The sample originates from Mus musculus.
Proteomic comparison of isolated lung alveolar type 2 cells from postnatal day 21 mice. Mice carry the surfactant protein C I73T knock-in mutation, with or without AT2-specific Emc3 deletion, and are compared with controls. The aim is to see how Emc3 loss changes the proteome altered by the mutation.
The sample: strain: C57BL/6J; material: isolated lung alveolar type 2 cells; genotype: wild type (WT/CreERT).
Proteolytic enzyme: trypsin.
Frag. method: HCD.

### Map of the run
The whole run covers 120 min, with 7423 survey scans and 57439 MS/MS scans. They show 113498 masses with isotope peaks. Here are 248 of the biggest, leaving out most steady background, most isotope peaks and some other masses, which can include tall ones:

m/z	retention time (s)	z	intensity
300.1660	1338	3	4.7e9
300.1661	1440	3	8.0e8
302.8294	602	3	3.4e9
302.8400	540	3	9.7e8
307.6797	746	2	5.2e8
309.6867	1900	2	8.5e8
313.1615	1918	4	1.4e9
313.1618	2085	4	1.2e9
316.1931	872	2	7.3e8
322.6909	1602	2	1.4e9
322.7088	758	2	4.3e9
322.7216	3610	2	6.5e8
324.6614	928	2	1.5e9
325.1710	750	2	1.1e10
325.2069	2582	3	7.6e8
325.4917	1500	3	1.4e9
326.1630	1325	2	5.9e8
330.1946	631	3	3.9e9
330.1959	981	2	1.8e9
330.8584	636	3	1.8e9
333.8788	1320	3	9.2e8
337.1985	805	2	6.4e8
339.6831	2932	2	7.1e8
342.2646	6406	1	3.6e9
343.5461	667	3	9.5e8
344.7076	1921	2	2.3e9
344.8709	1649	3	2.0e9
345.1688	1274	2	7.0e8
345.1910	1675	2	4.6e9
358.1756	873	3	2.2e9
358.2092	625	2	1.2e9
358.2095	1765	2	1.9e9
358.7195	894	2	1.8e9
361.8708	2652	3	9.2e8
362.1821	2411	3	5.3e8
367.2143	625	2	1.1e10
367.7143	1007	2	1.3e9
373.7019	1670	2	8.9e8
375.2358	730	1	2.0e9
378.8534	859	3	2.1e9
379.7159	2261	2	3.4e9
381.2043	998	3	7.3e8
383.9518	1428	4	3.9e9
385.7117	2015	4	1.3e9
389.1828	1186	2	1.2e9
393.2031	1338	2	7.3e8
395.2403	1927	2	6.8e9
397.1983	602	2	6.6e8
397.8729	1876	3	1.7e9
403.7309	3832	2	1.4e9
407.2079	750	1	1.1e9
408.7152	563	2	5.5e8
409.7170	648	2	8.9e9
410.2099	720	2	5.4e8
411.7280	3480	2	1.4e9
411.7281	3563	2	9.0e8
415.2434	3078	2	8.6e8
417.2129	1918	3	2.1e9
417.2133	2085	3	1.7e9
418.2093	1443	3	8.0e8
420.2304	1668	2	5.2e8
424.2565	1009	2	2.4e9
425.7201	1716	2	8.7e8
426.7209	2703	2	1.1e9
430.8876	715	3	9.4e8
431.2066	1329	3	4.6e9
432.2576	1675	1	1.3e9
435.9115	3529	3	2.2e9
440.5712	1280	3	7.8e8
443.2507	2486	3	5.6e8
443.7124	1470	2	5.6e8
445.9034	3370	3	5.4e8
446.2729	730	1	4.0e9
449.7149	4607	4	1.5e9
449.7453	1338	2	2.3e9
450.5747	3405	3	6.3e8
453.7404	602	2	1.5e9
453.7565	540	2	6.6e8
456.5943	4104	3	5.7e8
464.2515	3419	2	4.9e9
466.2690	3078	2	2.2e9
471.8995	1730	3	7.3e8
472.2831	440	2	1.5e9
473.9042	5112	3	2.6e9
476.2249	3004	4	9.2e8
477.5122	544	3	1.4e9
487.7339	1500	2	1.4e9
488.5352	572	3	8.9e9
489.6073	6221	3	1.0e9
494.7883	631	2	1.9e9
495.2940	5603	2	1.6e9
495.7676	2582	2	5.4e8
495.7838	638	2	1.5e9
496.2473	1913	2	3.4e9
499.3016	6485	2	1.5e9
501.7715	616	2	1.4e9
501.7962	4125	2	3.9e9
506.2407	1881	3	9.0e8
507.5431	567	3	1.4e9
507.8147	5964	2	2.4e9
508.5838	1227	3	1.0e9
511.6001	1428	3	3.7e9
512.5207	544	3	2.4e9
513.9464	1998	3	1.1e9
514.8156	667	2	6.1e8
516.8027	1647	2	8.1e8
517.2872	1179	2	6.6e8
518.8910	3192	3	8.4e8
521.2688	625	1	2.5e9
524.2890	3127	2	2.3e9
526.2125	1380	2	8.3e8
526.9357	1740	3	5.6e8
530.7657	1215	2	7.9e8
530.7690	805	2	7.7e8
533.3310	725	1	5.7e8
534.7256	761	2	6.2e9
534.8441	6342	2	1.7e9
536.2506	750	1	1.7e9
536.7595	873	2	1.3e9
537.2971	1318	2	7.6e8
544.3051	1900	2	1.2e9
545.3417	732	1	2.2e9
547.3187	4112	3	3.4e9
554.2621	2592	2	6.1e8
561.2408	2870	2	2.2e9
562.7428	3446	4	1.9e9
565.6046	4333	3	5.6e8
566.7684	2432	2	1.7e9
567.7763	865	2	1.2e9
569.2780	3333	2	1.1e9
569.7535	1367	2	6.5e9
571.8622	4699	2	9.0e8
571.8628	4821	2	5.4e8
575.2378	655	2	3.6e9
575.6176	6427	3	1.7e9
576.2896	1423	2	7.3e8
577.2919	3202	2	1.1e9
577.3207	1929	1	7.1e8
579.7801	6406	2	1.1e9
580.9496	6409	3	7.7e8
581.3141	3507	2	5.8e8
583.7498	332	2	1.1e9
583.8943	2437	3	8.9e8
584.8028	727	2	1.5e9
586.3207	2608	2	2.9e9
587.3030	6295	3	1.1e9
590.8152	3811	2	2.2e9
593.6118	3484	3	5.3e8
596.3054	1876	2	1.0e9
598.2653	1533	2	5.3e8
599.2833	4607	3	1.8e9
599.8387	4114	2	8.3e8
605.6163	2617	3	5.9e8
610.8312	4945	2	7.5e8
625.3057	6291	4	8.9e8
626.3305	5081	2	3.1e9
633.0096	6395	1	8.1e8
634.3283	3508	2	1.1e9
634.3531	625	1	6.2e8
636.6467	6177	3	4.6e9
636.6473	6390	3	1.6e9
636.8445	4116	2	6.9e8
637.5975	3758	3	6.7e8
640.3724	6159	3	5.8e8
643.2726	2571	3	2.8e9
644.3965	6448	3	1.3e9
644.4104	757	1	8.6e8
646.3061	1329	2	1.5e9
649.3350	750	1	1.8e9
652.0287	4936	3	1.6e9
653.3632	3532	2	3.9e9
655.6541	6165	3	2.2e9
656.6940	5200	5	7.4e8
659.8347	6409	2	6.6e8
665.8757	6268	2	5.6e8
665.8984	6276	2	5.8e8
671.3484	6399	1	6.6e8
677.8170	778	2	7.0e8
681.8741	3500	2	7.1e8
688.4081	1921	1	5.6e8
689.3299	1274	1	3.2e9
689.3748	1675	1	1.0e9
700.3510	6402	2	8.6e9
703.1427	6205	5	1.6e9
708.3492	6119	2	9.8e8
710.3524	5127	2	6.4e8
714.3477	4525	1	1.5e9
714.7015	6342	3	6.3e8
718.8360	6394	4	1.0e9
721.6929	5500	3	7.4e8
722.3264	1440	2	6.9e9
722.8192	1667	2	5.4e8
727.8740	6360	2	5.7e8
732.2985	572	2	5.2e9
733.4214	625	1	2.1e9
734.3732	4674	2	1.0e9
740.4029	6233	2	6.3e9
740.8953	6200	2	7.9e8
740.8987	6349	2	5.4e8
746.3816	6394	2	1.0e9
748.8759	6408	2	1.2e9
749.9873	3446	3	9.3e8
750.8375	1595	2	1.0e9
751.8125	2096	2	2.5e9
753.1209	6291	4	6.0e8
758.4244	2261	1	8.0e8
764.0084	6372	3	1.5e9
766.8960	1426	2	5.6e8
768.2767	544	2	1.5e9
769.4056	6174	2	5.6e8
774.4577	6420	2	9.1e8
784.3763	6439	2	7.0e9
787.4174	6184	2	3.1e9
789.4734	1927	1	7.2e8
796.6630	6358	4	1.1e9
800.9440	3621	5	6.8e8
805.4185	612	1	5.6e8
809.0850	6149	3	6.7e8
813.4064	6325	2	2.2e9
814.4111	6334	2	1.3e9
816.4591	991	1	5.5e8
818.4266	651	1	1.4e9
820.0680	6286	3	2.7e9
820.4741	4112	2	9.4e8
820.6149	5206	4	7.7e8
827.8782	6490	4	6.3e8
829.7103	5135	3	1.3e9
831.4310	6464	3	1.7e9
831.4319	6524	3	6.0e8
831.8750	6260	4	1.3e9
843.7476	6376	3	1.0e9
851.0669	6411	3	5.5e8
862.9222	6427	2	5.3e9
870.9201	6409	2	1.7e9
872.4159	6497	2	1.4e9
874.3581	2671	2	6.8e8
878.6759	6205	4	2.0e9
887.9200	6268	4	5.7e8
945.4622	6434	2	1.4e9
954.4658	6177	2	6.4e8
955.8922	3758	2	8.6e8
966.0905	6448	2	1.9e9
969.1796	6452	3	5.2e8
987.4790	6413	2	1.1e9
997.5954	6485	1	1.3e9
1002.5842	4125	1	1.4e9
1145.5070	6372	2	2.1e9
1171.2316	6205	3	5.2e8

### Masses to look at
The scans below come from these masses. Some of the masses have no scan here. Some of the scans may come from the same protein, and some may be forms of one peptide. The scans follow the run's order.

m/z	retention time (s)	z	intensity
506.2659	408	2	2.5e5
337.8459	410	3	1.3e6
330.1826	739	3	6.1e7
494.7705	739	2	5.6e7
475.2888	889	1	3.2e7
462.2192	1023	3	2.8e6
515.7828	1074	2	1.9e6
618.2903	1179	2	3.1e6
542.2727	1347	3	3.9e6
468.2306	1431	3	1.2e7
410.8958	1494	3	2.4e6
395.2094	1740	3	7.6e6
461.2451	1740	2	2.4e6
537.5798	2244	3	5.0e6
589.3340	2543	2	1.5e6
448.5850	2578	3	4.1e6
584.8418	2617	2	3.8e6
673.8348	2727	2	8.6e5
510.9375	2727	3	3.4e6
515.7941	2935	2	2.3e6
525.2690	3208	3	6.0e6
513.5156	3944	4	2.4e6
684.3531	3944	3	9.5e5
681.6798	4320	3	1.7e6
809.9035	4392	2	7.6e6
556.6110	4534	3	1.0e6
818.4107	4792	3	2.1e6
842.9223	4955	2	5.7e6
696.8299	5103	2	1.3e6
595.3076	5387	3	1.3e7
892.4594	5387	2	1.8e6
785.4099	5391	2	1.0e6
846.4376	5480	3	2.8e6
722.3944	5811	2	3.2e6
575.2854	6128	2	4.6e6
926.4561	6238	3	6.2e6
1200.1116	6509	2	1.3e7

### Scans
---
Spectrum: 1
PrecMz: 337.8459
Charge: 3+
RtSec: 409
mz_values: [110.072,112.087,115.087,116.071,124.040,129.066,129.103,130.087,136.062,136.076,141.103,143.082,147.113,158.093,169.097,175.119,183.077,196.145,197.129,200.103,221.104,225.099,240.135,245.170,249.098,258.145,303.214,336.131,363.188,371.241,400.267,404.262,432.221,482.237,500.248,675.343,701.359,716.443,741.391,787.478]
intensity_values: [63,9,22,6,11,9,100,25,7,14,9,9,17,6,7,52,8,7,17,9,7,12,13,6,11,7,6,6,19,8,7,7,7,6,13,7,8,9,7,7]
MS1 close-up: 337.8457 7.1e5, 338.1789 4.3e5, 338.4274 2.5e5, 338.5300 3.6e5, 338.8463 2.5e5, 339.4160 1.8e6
Assigned peaks: 147.11 -> y1; 363.19 -> y3; 500.25 -> y4; 741.39 -> y6; 143.08 -> b2; 129.10 -> y1-18; 130.09 -> y1-17; 258.15 -> y2-18; 482.24 -> y4-18; 115.09 -> a2; 110.07 -> Imm-H
Plausible peptides:
1. AAQLQHSEK (confidence 99%)

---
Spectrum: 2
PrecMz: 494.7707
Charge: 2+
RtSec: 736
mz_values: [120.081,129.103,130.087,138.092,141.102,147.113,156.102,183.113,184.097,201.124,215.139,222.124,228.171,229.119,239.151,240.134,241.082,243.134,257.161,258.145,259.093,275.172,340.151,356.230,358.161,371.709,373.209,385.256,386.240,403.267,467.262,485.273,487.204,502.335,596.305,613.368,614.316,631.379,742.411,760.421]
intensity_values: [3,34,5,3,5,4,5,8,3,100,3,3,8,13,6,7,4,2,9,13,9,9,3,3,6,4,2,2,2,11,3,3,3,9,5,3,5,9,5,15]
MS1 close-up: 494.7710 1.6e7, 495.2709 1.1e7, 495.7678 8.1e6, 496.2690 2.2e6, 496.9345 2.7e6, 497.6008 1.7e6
Assigned peaks: 147.11 -> y1; 275.17 -> y2; 403.27 -> y3; 502.34 -> y4; 631.38 -> y5; 760.42 -> y6; 229.12 -> b2; 358.16 -> b3; 487.20 -> b4; 129.10 -> y1-18; 130.09 -> y1-17; 257.16 -> y2-18; 258.15 -> y2-17; 385.26 -> y3-18; 386.24 -> y3-17; 613.37 -> y5-18; 742.41 -> y6-18; 371.71 -> y6-18^2; 340.15 -> b3-18; 201.12 -> a2; 215.14 -> int. LE-28; 228.17 -> int. VK; 241.08 -> int. EE-18; 243.13 -> int. LE; 259.09 -> int. EE; 356.23 -> int. VKQ; 485.27 -> int. EVKQ
Plausible peptides:
1. DLEEVKQK (confidence 99%)

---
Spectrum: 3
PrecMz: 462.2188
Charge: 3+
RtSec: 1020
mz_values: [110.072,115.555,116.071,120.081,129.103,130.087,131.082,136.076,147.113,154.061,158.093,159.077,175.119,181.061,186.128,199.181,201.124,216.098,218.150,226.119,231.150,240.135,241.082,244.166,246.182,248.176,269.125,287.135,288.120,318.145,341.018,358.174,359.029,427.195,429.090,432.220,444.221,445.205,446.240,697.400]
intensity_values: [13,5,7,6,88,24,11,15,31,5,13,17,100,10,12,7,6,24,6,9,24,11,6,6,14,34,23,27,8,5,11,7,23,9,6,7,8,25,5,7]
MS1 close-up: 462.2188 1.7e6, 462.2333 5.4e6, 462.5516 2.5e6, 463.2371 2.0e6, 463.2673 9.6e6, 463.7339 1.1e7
Assigned peaks: 147.11 -> y1; 246.18 -> y2; 241.08 -> b2; 129.10 -> y1-18; 130.09 -> y1-17; 358.17 -> y6-17^2; 110.07 -> Imm-H
Plausible peptides:
1. (pyro)-QEM(ox)HKDLEEVK (confidence 90%)

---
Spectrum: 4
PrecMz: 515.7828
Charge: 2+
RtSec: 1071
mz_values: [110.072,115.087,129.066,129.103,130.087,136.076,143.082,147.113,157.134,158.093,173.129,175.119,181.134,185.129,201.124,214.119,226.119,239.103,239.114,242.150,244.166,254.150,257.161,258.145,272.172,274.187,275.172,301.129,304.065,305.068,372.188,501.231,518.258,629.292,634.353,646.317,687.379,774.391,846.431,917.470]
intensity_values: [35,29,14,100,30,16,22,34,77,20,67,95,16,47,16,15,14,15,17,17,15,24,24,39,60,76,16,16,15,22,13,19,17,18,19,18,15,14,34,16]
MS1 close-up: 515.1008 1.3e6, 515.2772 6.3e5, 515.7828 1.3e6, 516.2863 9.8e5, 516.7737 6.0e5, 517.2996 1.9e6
Assigned peaks: 147.11 -> y1; 518.26 -> y4; 646.32 -> y5; 846.43 -> y7; 917.47 -> y8; 185.13 -> b2; 129.10 -> y1-18; 130.09 -> y1-17; 372.19 -> y3-18; 501.23 -> y4-17; 629.29 -> y5-17; 254.15 -> b3-18; 157.13 -> a2; 244.17 -> a3
Plausible peptides:
1. LASLQQENK (confidence 99%)

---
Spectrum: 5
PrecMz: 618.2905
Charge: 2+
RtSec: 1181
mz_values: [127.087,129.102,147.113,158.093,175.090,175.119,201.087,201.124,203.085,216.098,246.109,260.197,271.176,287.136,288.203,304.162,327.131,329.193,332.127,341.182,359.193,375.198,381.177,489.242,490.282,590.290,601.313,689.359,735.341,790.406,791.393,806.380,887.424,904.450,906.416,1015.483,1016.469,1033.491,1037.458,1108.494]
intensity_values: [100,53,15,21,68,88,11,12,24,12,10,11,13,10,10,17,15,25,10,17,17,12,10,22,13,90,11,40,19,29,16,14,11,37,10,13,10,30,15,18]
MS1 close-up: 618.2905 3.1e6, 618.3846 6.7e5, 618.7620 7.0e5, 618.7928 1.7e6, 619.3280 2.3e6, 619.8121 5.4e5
Assigned peaks: 175.12 -> y1; 304.16 -> y2; 375.20 -> y3; 489.24 -> y4; 590.29 -> y5; 689.36 -> y6; 790.41 -> y7; 904.45 -> y8; 1033.49 -> y9; 203.09 -> b2; 332.13 -> b3; 158.09 -> y1-17; 287.14 -> y2-17; 887.42 -> y8-17; 1015.48 -> y9-18; 1016.47 -> y9-17; 175.09 -> a2; 201.09 -> int. AE; 201.12 -> int. TV; 216.10 -> int. NT
Plausible peptides:
1. AMENTVTNAER (confidence 99%)

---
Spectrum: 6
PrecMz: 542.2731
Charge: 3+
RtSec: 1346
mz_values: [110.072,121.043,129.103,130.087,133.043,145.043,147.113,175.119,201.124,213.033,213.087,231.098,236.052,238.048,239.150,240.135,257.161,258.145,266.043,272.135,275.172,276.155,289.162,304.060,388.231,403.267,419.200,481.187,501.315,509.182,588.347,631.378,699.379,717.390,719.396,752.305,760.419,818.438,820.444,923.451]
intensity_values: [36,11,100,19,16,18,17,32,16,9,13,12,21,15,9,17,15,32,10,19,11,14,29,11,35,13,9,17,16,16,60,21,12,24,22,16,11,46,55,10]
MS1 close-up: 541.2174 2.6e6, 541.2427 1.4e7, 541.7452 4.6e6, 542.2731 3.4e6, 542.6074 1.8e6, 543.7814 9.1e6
Against scan 2, the neutral mass is about 636.27 Da heavier. Shared peaks include that scan's y1, y2, y3, y5 and y6.
Assigned peaks: 147.11 -> y1; 275.17 -> y2; 403.27 -> y3; 631.38 -> y5; 760.42 -> y6; 509.18 -> b4; 752.31 -> b6; 129.10 -> y1-18; 130.09 -> y1-17; 257.16 -> y2-18; 258.15 -> y2-17; 213.09 -> a2; 481.19 -> a4; 110.07 -> Imm-H
Plausible peptides:
1. (pyro)-QEMHKDLEEVKQK (confidence 99%)

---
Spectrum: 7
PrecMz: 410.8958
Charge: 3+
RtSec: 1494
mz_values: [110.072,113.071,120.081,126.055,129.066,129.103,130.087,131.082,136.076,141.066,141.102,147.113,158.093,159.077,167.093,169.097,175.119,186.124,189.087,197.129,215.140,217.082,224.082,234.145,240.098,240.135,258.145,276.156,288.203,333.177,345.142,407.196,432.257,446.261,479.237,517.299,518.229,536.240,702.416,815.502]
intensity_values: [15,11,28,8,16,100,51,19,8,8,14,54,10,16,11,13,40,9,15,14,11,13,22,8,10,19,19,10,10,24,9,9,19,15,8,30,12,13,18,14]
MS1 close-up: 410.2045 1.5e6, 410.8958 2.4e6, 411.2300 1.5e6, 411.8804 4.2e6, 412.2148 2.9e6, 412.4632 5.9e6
Assigned peaks: 147.11 -> y1; 276.16 -> y2; 333.18 -> y3; 167.09 -> y3^2; 446.26 -> y4; 517.30 -> y5; 702.42 -> y6; 815.50 -> y7; 159.08 -> b2; 129.10 -> y1-18; 130.09 -> y1-17; 258.15 -> y2-18; 141.07 -> b2-18; 131.08 -> a2; 345.14 -> int. SEQ
Plausible peptides:
1. ASEQLK(cam)ALGEK (confidence 90%)

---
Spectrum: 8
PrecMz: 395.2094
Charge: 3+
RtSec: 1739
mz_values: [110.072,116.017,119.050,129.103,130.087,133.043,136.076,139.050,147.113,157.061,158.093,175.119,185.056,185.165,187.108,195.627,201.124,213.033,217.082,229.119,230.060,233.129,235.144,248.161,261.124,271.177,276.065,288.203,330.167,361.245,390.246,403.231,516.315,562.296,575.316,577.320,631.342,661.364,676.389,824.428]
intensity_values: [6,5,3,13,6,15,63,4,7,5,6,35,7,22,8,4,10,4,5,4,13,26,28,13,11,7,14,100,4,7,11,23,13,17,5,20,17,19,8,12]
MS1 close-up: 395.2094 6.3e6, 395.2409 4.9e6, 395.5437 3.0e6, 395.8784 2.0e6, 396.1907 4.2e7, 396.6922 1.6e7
Assigned peaks: 175.12 -> y1; 390.25 -> y3; 195.63 -> y3^2; 562.30 -> y5; 661.36 -> y6; 824.43 -> y7; 158.09 -> y1-17; 235.14 -> a2; 136.08 -> Imm-Y
Plausible peptides:
1. YVPYVGDSKR (confidence 99%)

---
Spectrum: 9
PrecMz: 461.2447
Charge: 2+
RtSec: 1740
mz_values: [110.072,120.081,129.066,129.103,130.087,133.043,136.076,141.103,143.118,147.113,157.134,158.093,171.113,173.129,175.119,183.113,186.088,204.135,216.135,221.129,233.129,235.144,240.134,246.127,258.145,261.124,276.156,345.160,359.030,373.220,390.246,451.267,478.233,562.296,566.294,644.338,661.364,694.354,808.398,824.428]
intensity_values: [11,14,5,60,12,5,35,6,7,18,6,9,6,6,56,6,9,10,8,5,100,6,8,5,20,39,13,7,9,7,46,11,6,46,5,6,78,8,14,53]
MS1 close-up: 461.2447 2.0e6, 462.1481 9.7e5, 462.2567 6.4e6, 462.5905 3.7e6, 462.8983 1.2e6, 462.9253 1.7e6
Against scan 8, this peptide measures about 262.13 Da lighter. The two peak together, so the shorter may have broken off the longer in the ion source. The peaks in common include that scan's y1, y3, y5, y6 and y7.
Assigned peaks: 175.12 -> y1; 390.25 -> y3; 562.30 -> y5; 661.36 -> y6; 824.43 -> y7; 261.12 -> b2; 158.09 -> y1-17; 373.22 -> y3-17; 644.34 -> y6-17; 233.13 -> a2; 216.14 -> int. SK; 136.08 -> Imm-Y
Plausible peptides:
1. PYVGDSKR (confidence 99%)

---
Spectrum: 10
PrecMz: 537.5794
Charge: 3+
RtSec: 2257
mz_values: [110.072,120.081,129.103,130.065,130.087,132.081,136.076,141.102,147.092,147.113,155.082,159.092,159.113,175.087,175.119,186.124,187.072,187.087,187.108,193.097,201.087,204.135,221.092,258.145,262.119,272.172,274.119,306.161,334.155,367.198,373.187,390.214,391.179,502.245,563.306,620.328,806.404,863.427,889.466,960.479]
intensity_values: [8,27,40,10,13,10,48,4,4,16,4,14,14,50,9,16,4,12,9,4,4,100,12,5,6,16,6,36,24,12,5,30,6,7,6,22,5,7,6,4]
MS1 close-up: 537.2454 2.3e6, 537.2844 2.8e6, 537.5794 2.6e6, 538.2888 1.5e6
Assigned peaks: none made
Plausible peptides: no peptide assigned

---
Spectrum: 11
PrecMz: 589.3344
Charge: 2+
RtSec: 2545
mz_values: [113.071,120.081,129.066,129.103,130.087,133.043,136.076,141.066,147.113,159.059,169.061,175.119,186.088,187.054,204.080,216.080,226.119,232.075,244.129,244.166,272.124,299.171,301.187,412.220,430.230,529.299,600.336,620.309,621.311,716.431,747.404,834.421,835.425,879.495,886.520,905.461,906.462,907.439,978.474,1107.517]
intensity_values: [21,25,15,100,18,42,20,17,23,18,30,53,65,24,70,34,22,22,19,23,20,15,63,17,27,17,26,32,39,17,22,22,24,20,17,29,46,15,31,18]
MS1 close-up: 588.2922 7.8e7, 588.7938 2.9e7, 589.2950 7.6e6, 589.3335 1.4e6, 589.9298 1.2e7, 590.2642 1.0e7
Assigned peaks: 147.11 -> y1; 716.43 -> y6; 879.50 -> y7; 186.09 -> b2; 299.17 -> b3; 129.10 -> y1-18; 130.09 -> y1-17; 169.06 -> b2-17; 136.08 -> Imm-Y
Plausible peptides:
1. GQLYKEQLAK (confidence 75%)

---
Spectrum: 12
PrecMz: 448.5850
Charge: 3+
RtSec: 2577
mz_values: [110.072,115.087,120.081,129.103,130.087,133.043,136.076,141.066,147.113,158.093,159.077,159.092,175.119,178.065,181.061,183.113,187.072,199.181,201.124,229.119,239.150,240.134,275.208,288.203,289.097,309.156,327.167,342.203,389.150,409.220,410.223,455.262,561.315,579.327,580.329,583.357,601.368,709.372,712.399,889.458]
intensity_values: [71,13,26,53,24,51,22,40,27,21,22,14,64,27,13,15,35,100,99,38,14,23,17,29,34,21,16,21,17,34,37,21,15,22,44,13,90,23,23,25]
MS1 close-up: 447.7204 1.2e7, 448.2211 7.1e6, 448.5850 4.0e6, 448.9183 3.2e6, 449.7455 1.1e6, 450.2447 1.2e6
Assigned peaks: 147.11 -> y1; 275.21 -> y2; 601.37 -> y5; 889.46 -> y7; 342.20 -> b3; 129.10 -> y1-18; 130.09 -> y1-17; 583.36 -> y5-18; 712.40 -> y6-17; 199.18 -> a2; 309.16 -> int. QPT-18; 327.17 -> int. QPT; 389.15 -> int. DLC(cam); 455.26 -> int. PTQK; 133.04 -> Imm-C(cam)
Plausible peptides:
1. LIDLC(cam)QPTQKK (confidence 98%)

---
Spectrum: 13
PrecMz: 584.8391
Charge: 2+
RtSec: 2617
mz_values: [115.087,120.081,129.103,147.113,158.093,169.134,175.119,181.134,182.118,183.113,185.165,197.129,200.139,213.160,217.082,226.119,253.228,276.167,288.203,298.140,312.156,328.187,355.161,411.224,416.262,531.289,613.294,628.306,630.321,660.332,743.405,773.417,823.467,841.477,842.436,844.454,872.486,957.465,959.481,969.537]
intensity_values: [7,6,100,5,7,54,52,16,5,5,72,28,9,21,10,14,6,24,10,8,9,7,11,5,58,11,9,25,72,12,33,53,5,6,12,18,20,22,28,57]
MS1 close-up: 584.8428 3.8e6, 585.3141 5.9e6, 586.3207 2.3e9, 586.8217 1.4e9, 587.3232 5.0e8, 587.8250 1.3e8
Assigned peaks: 416.26 -> y3; 531.29 -> y4; 660.33 -> y5; 773.42 -> y6; 872.49 -> y7; 969.54 -> y8; 200.14 -> b2; 183.11 -> b2-17
Plausible peptides:
1. AKPVLEDLRQ (confidence 98%)

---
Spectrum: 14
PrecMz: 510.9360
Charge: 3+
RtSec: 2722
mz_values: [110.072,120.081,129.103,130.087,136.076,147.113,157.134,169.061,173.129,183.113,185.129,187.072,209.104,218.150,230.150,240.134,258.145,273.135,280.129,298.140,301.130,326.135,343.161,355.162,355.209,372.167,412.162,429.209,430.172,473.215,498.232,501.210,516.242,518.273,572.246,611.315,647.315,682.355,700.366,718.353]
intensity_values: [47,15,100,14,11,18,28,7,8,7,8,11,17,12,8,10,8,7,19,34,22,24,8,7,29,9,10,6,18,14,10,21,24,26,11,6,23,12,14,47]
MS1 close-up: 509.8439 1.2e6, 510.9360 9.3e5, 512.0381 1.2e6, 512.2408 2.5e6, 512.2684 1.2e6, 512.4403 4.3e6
Assigned peaks: 147.11 -> y1; 218.15 -> y2; 355.21 -> y3; 518.27 -> y4; 647.32 -> y5; 718.35 -> y6; 185.13 -> b2; 700.37 -> b8; 129.10 -> y1-18; 130.09 -> y1-17; 682.36 -> b8-18; 157.13 -> a2; 240.13 -> int. GSL-18; 258.15 -> int. GSL; 372.17 -> int. YHA; 412.16 -> int. EYH-18; 430.17 -> int. EYH; 501.21 -> int. AEYH; 110.07 -> Imm-H; 136.08 -> Imm-Y
Plausible peptides:
1. ALKEGGGSLAEYHAK (confidence 99%)

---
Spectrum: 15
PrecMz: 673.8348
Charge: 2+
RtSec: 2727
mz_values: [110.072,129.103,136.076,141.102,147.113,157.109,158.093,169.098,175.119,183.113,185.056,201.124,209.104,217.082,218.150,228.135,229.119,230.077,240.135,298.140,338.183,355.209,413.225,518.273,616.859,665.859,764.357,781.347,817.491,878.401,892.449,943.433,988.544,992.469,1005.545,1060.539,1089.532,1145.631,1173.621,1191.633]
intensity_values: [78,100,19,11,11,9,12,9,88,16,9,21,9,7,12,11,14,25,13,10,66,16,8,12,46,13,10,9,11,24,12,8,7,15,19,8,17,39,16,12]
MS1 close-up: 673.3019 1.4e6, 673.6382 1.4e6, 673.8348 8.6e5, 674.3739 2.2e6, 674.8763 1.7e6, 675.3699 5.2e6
Against scan 14, the neutral mass is about 184.13 Da lighter. Recurring here: scan 14's y1, y2, y3 and y4.
Assigned peaks: 147.11 -> y1; 218.15 -> y2; 355.21 -> y3; 518.27 -> y4; 1089.53 -> y11; 992.47 -> b10; 129.10 -> y1-18; 201.12 -> y2-17; 338.18 -> y3-17; 240.14 -> b2-18; 298.14 -> b3-17; 110.07 -> Imm-H; 136.08 -> Imm-Y
Plausible peptides:
1. KEGGGSLAEYHAK (confidence 80%)

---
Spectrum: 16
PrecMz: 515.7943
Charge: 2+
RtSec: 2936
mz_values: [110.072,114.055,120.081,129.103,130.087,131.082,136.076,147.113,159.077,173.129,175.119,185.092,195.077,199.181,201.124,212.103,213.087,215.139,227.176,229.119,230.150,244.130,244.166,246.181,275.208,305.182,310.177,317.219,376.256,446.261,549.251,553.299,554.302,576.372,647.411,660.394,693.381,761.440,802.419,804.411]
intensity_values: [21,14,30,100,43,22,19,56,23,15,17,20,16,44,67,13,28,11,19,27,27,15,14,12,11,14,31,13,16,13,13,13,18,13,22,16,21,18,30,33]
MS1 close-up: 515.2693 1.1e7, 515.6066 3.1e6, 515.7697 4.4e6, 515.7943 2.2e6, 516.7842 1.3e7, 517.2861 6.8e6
Assigned peaks: 147.11 -> y1; 305.18 -> y3; 549.25 -> y5; 804.41 -> y8; 227.18 -> b2; 129.10 -> y1-18; 130.09 -> y1-17; 199.18 -> a2
Plausible peptides:
1. ILAAIDEASK (confidence 55%)

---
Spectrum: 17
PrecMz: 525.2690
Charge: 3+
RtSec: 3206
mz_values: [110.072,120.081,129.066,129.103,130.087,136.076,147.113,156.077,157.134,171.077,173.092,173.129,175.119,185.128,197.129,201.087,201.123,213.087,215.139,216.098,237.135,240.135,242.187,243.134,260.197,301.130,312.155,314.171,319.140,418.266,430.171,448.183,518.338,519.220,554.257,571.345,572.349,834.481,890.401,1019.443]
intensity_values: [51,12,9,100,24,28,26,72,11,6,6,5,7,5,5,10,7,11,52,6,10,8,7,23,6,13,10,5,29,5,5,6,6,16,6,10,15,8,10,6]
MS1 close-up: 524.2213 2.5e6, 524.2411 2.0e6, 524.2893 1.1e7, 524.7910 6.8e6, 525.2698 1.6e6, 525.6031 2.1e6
Assigned peaks: 156.08 -> y1; 319.14 -> y2; 448.18 -> y3; 519.22 -> y4; 890.40 -> y9; 1019.44 -> y10; 243.13 -> b2; 314.17 -> b3; 301.13 -> y2-18; 430.17 -> y3-18; 215.14 -> a2; 157.13 -> int. AL-28; 173.09 -> int. EA-28; 173.13 -> int. SL-28; 185.13 -> int. AL; 201.09 -> int. EA; 201.12 -> int. SL; 242.19 -> int. LK; 110.07 -> Imm-H; 136.08 -> Imm-Y
Plausible peptides:
1. LEALKEGGGSLAEYH (confidence 99%)

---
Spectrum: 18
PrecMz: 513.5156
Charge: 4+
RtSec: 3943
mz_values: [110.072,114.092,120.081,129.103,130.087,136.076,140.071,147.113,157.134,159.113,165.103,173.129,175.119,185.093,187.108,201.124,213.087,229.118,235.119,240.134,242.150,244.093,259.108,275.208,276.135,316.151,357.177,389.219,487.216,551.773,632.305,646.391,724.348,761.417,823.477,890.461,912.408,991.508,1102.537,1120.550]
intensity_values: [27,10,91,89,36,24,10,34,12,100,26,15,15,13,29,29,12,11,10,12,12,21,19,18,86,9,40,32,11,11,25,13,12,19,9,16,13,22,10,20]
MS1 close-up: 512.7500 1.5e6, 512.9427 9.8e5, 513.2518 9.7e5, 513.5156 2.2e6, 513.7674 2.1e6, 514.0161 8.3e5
Assigned peaks: 147.11 -> y1; 275.21 -> y2; 646.39 -> y5; 761.42 -> y6; 890.46 -> y7; 991.51 -> y8; 1120.55 -> y9; 276.14 -> b2; 389.22 -> b3; 632.31 -> b5; 129.10 -> y1-18; 130.09 -> y1-17; 1102.54 -> y9-18; 551.77 -> y9-18^2; 259.11 -> b2-17; 159.11 -> int. SV-28; 173.13 -> int. IS-28; 187.11 -> int. SV; 201.12 -> int. IS; 229.12 -> int. DI; 242.15 -> int. QI; 244.09 -> int. QD; 316.15 -> int. DIS; 357.18 -> int. IQD; 487.22 -> int. EDNK; 120.08 -> Imm-F
Plausible peptides:
1. FQIQDISVETEDNKEKK (confidence 99%)

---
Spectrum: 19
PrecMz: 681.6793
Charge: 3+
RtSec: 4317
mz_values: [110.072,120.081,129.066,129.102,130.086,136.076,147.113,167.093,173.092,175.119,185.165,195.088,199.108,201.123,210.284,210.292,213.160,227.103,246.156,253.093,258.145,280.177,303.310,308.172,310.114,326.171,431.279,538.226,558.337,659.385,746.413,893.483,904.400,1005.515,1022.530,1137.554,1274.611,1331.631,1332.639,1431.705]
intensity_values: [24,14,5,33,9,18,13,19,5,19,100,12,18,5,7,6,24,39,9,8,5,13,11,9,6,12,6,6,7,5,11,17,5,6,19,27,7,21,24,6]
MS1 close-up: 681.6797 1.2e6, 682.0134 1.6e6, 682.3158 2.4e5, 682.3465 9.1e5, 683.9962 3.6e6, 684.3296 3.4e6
Assigned peaks: 175.12 -> y1; 246.16 -> y2; 558.34 -> y5; 659.39 -> y6; 746.41 -> y7; 893.48 -> y8; 1022.53 -> y9; 1137.55 -> y10; 1274.61 -> y11; 1331.63 -> y12; 213.16 -> b2; 185.17 -> a2; 167.09 -> int. GH-28; 195.09 -> int. GH; 199.11 -> int. PE-28; 227.10 -> int. PE; 253.09 -> int. HD; 310.11 -> int. GHD; 326.17 -> int. PEV; 110.07 -> Imm-H; 120.08 -> Imm-F; 1332.64 -> y12 iso1
Plausible peptides:
1. LVSSPEVGHDEFSTQALAR (confidence 99%)

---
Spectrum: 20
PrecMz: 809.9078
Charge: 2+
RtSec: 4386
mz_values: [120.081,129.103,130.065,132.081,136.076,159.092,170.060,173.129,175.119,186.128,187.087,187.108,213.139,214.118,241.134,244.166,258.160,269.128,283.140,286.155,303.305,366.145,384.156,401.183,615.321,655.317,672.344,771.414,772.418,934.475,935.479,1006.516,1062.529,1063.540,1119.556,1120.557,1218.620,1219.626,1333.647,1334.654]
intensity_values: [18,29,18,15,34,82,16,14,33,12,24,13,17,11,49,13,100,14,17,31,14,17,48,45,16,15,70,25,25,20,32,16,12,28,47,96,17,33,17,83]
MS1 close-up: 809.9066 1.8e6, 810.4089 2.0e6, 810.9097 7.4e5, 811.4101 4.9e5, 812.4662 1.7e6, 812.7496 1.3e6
Assigned peaks: 175.12 -> y1; 615.32 -> y5; 672.34 -> y6; 771.41 -> y7; 934.48 -> y8; 1062.53 -> y10; 1119.56 -> y11; 1218.62 -> y12; 1333.65 -> y13; 286.16 -> b2; 401.18 -> b3; 655.32 -> y6-17; 258.16 -> a2; 214.12 -> int. VGG; 136.08 -> Imm-Y; 159.09 -> Imm-W; 772.42 -> y7 iso1
Plausible peptides:
1. WVDVGGAYVGPTQNR (confidence 99%)

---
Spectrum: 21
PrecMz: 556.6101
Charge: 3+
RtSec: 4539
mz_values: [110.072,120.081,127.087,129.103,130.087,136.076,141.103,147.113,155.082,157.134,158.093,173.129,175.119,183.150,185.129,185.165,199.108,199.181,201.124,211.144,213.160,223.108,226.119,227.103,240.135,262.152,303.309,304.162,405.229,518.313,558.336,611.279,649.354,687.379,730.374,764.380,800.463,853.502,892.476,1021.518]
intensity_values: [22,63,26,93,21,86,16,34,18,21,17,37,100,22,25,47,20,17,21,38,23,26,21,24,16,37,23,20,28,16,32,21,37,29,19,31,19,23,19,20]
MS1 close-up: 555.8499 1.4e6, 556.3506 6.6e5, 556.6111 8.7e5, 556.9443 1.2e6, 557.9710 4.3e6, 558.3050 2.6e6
Assigned peaks: 175.12 -> y1; 405.23 -> y3; 518.31 -> y4; 649.35 -> y5; 764.38 -> y6; 892.48 -> y7; 1021.52 -> y8; 201.12 -> b2; 158.09 -> y1-17; 173.13 -> a2; 136.08 -> Imm-Y
Plausible peptides:
1. LSYGPEEKDMIVMR (confidence 99%)

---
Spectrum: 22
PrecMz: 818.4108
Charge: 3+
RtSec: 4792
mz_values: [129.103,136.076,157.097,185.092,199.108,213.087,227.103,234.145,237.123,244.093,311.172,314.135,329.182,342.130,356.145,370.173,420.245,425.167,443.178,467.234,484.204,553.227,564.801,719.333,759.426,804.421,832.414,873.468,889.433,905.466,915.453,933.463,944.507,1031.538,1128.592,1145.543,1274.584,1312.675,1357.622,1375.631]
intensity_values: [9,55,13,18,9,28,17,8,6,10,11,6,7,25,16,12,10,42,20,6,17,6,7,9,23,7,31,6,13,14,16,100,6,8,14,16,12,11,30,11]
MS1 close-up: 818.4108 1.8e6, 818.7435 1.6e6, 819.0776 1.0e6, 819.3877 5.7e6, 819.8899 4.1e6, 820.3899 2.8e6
Assigned peaks: 234.15 -> y2; 420.25 -> y4; 759.43 -> y7; 873.47 -> y8; 944.51 -> y9; 1031.54 -> y10; 1128.59 -> y11; 564.80 -> y11^2; 1312.68 -> y13; 244.09 -> b3; 129.10 -> y1-18
Plausible peptides:
1. EGGLPEEQSLTPSPSANPEISVSK (confidence 90%)

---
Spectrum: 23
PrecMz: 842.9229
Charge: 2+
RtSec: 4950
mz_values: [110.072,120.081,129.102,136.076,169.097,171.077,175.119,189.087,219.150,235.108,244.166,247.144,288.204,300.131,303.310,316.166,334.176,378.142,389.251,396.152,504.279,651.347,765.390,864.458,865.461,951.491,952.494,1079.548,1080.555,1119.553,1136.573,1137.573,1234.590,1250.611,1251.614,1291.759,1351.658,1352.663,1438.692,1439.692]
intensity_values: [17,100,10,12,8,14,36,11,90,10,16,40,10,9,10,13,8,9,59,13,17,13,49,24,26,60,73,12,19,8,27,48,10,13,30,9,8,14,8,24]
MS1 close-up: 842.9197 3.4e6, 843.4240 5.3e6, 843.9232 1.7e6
Assigned peaks: 175.12 -> y1; 288.20 -> y2; 389.25 -> y3; 504.28 -> y4; 651.35 -> y5; 765.39 -> y6; 864.46 -> y7; 951.49 -> y8; 1079.55 -> y9; 1136.57 -> y10; 1250.61 -> y11; 1351.66 -> y12; 1438.69 -> y13; 247.14 -> b2; 334.18 -> b3; 1119.55 -> y10-17; 316.17 -> b3-18; 219.15 -> a2; 171.08 -> int. ST-18; 189.09 -> int. ST; 235.11 -> int. FS; 300.13 -> int. NGQ; 120.08 -> Imm-F; 952.49 -> y8 iso1
Plausible peptides:
1. VFSTNGQSVNFDTIR (confidence 99%)

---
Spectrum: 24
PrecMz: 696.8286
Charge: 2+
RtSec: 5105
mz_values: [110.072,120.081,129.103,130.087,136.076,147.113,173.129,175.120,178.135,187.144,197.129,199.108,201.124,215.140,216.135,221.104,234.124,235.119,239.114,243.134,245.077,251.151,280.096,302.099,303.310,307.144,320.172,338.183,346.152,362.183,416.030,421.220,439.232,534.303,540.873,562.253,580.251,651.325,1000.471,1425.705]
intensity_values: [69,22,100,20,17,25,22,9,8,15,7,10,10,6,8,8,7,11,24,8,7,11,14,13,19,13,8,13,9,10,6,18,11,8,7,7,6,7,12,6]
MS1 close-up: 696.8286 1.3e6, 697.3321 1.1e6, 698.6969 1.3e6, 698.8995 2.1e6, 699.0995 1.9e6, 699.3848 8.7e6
Assigned peaks: none made
Plausible peptides: unidentified

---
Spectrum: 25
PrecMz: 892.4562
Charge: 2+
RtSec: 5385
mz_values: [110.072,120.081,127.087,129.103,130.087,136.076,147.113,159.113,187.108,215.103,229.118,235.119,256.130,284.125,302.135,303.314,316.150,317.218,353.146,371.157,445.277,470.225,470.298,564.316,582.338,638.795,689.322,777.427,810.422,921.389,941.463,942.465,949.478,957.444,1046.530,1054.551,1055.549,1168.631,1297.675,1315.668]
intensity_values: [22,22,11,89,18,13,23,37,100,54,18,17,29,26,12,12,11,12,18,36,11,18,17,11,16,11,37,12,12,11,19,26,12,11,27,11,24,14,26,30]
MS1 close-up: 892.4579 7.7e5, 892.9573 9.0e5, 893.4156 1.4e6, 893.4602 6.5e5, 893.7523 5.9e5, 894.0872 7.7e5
Assigned peaks: 147.11 -> y1; 317.22 -> y3; 445.28 -> y4; 582.34 -> y5; 810.42 -> y7; 941.46 -> y8; 1054.55 -> y9; 215.10 -> b2; 302.14 -> b3; 129.10 -> y1-18; 130.09 -> y1-17; 284.13 -> b3-18; 371.16 -> b4-18; 470.23 -> b5-18; 187.11 -> a2; 229.12 -> int. VE; 316.15 -> int. SVE; 110.07 -> Imm-H
Plausible peptides:
1. DVSSVELLMNNHQGIK (confidence 99%)

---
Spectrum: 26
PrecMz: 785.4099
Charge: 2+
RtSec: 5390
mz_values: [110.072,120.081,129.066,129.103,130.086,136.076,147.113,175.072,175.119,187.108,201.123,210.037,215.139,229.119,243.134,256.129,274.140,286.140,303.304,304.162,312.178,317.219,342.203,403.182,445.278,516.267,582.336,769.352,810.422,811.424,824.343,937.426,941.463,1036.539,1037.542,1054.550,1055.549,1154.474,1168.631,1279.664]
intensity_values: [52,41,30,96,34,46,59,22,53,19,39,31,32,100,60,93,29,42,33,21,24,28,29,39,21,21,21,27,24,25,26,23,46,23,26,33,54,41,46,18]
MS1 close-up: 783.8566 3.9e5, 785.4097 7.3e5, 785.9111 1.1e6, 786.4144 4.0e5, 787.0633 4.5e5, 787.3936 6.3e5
Against scan 25, the neutral mass is about 214.09 Da lighter. Shared peaks include scan 25's y1, y3, y4, y5, y7, y8 and y9.
Assigned peaks: 147.11 -> y1; 317.22 -> y3; 445.28 -> y4; 582.34 -> y5; 810.42 -> y7; 941.46 -> y8; 1054.55 -> y9; 175.07 -> b2; 274.14 -> b3; 403.18 -> b4; 516.27 -> b5; 129.10 -> y1-18; 130.09 -> y1-17; 256.13 -> b3-18; 342.20 -> int. VEL; 110.07 -> Imm-H; 811.42 -> y7 iso1
Plausible peptides:
1. SSVELLMNNHQGIK (confidence 99%)

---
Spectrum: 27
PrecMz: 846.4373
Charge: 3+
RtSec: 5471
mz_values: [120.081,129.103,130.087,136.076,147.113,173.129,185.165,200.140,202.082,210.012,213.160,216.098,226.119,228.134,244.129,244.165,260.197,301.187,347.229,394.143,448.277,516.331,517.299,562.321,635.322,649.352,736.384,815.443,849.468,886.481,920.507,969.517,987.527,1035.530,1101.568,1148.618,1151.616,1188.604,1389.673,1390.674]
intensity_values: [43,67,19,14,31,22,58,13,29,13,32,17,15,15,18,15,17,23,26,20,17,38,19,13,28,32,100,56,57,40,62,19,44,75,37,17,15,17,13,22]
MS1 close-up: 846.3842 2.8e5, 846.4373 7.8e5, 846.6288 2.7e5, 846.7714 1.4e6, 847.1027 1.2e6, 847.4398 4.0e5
Assigned peaks: 147.11 -> y1; 260.20 -> y2; 347.23 -> y3; 448.28 -> y4; 562.32 -> y5; 649.35 -> y6; 736.38 -> y7; 849.47 -> y8; 920.51 -> y9; 1035.53 -> y10; 1148.62 -> y11; 213.16 -> b2; 516.33 -> b4; 815.44 -> b7; 886.48 -> b8; 987.53 -> b9; 1101.57 -> b10; 1188.60 -> b11; 1389.67 -> b13; 129.10 -> y1-18; 130.09 -> y1-17; 969.52 -> b9-18; 185.17 -> a2; 200.14 -> int. NL-28; 202.08 -> int. NS; 216.10 -> int. TN; 228.13 -> int. NL; 120.08 -> Imm-F
Plausible peptides:
1. VLFRPSDATNSSNLDALSSNTSLK (confidence 99%)

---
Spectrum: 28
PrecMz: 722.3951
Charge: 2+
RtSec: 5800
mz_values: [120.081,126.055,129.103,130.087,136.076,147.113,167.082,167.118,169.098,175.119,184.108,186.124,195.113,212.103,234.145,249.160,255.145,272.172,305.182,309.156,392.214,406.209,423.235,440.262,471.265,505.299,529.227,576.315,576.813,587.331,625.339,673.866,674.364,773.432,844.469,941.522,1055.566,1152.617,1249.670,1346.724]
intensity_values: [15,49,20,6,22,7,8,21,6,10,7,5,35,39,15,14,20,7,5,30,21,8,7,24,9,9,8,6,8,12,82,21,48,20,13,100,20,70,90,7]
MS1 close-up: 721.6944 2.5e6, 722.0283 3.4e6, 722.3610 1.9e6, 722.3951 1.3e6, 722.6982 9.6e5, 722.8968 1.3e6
Assigned peaks: 175.12 -> y1; 272.17 -> y2; 440.26 -> y4; 587.33 -> y5; 674.36 -> y6; 773.43 -> y7; 844.47 -> y8; 941.52 -> y9; 471.27 -> y9^2; 1055.57 -> y10; 1152.62 -> y11; 576.81 -> y11^2; 1249.67 -> y12; 625.34 -> y12^2; 1346.72 -> y13; 673.87 -> y13^2; 195.11 -> b2; 255.15 -> y2-17; 423.24 -> y4-17; 167.12 -> a2; 169.10 -> int. PA; 184.11 -> int. PN-28; 212.10 -> int. PN; 309.16 -> int. PPN; 406.21 -> int. PPPN; 576.32 -> int. PPNPAV; 120.08 -> Imm-F
Plausible peptides:
1. PPPPNPAVSFPAPR (confidence 99%)

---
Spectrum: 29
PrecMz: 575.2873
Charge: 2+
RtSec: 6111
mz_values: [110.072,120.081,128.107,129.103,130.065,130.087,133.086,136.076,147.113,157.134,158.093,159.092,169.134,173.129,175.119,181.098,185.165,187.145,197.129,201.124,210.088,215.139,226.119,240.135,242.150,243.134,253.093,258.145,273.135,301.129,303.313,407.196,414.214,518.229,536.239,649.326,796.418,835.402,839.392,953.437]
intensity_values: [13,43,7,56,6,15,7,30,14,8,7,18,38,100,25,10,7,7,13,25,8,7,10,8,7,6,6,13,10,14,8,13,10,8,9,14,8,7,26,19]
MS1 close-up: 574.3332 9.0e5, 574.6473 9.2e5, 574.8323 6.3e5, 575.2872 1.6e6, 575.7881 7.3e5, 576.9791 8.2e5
Assigned peaks: 147.11 -> y1; 407.20 -> y3; 536.24 -> y4; 649.33 -> y5; 835.40 -> y6; 201.12 -> b2; 129.10 -> y1-18; 130.09 -> y1-17; 258.15 -> y2-18; 518.23 -> y4-18; 173.13 -> a2; 414.21 -> int. LNW; 159.09 -> Imm-W
Plausible peptides:
1. SLNWLEMEK (confidence 99%)

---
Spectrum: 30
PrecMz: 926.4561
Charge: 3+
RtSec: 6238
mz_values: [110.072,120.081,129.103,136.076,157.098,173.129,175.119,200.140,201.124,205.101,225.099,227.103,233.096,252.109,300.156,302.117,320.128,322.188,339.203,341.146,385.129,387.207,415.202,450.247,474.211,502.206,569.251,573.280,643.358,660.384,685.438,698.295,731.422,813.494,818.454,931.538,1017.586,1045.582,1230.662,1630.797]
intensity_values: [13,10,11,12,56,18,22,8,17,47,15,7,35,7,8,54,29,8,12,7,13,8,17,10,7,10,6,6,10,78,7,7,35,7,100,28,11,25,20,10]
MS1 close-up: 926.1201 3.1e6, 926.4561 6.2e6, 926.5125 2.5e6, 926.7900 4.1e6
Assigned peaks: 175.12 -> y1; 322.19 -> y2; 450.25 -> y3; 660.38 -> y5; 731.42 -> y6; 818.45 -> y7; 931.54 -> y8; 1045.58 -> y9; 1230.66 -> y11; 1630.80 -> y15; 233.10 -> b2; 320.13 -> b3; 643.36 -> y5-17; 302.12 -> b3-18; 415.20 -> b4-18; 205.10 -> a2; 173.13 -> int. SI-28; 201.12 -> int. SI; 252.11 -> int. NH; 339.20 -> int. PLQ; 502.21 -> int. SYNH; 110.07 -> Imm-H; 120.08 -> Imm-F; 136.08 -> Imm-Y
Plausible peptides:
1. TMSIVSYNHLGNNDGQNLSAPLQFR via the M+1 peak (confidence 80%)
2. TMSIVSYN(deam)HLGNNDGQNLSAPLQFR (confidence 10%)

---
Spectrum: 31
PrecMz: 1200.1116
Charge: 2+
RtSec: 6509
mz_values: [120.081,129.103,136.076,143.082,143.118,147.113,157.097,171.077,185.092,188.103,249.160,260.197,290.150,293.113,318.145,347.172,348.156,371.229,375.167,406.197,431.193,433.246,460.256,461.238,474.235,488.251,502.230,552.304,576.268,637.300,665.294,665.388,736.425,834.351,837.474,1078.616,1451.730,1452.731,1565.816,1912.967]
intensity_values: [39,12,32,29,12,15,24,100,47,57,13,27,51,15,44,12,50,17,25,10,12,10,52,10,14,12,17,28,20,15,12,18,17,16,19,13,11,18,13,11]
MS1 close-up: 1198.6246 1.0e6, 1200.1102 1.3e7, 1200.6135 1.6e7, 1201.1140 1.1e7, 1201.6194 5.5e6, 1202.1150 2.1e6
Assigned peaks: 147.11 -> y1; 260.20 -> y2; 552.30 -> y4; 665.39 -> y5; 736.43 -> y6; 837.47 -> y7; 1078.62 -> y9; 1451.73 -> y12; 488.25 -> b5; 129.10 -> y1-18; 371.23 -> y3-18; 143.12 -> a2; 460.26 -> a5; 318.15 -> int. P(ox)GF; 348.16 -> int. P(ox)AY; 406.20 -> int. LYE; 431.19 -> int. P(ox)GFP(ox); 461.24 -> int. P(ox)AYL; 502.23 -> int. P(ox)GFP(ox)A; 576.27 -> int. P(ox)AYLD; 665.29 -> int. P(ox)GFP(ox)AY; 120.08 -> Imm-F; 136.08 -> Imm-Y; 1452.73 -> y12 iso1
Plausible peptides:
1. GLP(ox)GFP(ox)AYLDEELQTALYEIK (confidence 35%)

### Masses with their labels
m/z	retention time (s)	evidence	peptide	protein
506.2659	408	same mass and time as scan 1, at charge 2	AAQLQHSEK	Ccdc6
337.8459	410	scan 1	AAQLQHSEK	Ccdc6
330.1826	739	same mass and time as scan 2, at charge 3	DLEEVKQK	APOA1 of Bos taurus, a contaminant
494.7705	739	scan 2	DLEEVKQK	APOA1 of Bos taurus, a contaminant
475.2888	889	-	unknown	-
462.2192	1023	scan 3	(pyro)-QEM(ox)HKDLEEVK	APOA1 of Bos taurus, a contaminant
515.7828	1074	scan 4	LASLQQENK	Ccdc6
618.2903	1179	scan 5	AMENTVTNAER	Cibar2
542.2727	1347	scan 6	(pyro)-QEMHKDLEEVKQK	APOA1 of Bos taurus, a contaminant
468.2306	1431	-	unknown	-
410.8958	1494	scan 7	ASEQLK(cam)ALGEK	APOA1 of Bos taurus, a contaminant
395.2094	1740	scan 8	YVPYVGDSKR	Isyna1
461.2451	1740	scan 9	PYVGDSKR	Isyna1
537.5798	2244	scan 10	unknown	-
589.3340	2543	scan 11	GQLYKEQLAK (uncertain)	Myh9, if the peptide is right
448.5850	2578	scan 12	LIDLC(cam)QPTQKK	Smc1a
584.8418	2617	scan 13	AKPVLEDLRQ	APOA1 of Bos taurus, a contaminant
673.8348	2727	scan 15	KEGGGSLAEYHAK (uncertain)	APOA1 of Bos taurus, a contaminant, if the peptide is right
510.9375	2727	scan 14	ALKEGGGSLAEYHAK	APOA1 of Bos taurus, a contaminant
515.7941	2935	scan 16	ILAAIDEASK (uncertain)	APOA1 of Bos taurus, a contaminant, if the peptide is right
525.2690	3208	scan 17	LEALKEGGGSLAEYH	APOA1 of Bos taurus, a contaminant
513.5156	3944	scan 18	FQIQDISVETEDNKEKK	Sptbn1
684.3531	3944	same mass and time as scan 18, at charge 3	FQIQDISVETEDNKEKK	Sptbn1
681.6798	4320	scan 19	LVSSPEVGHDEFSTQALAR	a variant or close relative of Sptbn1
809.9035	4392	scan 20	WVDVGGAYVGPTQNR	Maoa
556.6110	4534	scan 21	LSYGPEEKDMIVMR	Aass
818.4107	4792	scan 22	EGGLPEEQSLTPSPSANPEISVSK	Limch1
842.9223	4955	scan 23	VFSTNGQSVNFDTIR	Sftpa1
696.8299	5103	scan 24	unknown	-
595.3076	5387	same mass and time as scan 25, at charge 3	DVSSVELLMNNHQGIK	Sptbn1
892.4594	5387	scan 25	DVSSVELLMNNHQGIK	Sptbn1
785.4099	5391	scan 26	SSVELLMNNHQGIK	Sptbn1
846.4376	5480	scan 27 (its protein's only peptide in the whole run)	VLFRPSDATNSSNLDALSSNTSLK	Mmgt1 (rests on one peptide)
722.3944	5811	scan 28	PPPPNPAVSFPAPR	Mal2
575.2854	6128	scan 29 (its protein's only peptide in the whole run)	SLNWLEMEK	Psmg2 (rests on one peptide)
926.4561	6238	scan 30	TMSIVSYNHLGNNDGQNLSAPLQFR via the M+1 peak (modification uncertain)	Isyna1
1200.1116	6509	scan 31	GLP(ox)GFP(ox)AYLDEELQTALYEIK (only a guess)	a variant or close relative of Sftpa1, if the peptide is right

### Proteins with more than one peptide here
- Scans 1 and 4: 2 peptides of Coiled-coil domain-containing protein 6 (Ccdc6, D3YZP9). These scans cover residues 56-64 and 271-279 of its 469 residues.
- Scans 2, 3, 6, 7, 13, 14 and 17: 7 peptides of Apolipoprotein A-I (APOA1, P15497, Bos taurus), a common contaminant. These scans cover residues 107-119 and 201-238 of its 265 residues. Scans 15 and 16 may belong here too.
- Scans 8, 9 and 30: 3 peptides of Inositol-3-phosphate synthase 1 (Isyna1, Q9JHU9). These scans cover residues 326-350 and 385-394 of its 557 residues.
- Scans 18, 19, 25 and 26: 4 peptides of Spectrin beta chain, non-erythrocytic 1 (Sptbn1, Q62261) or of its close relatives.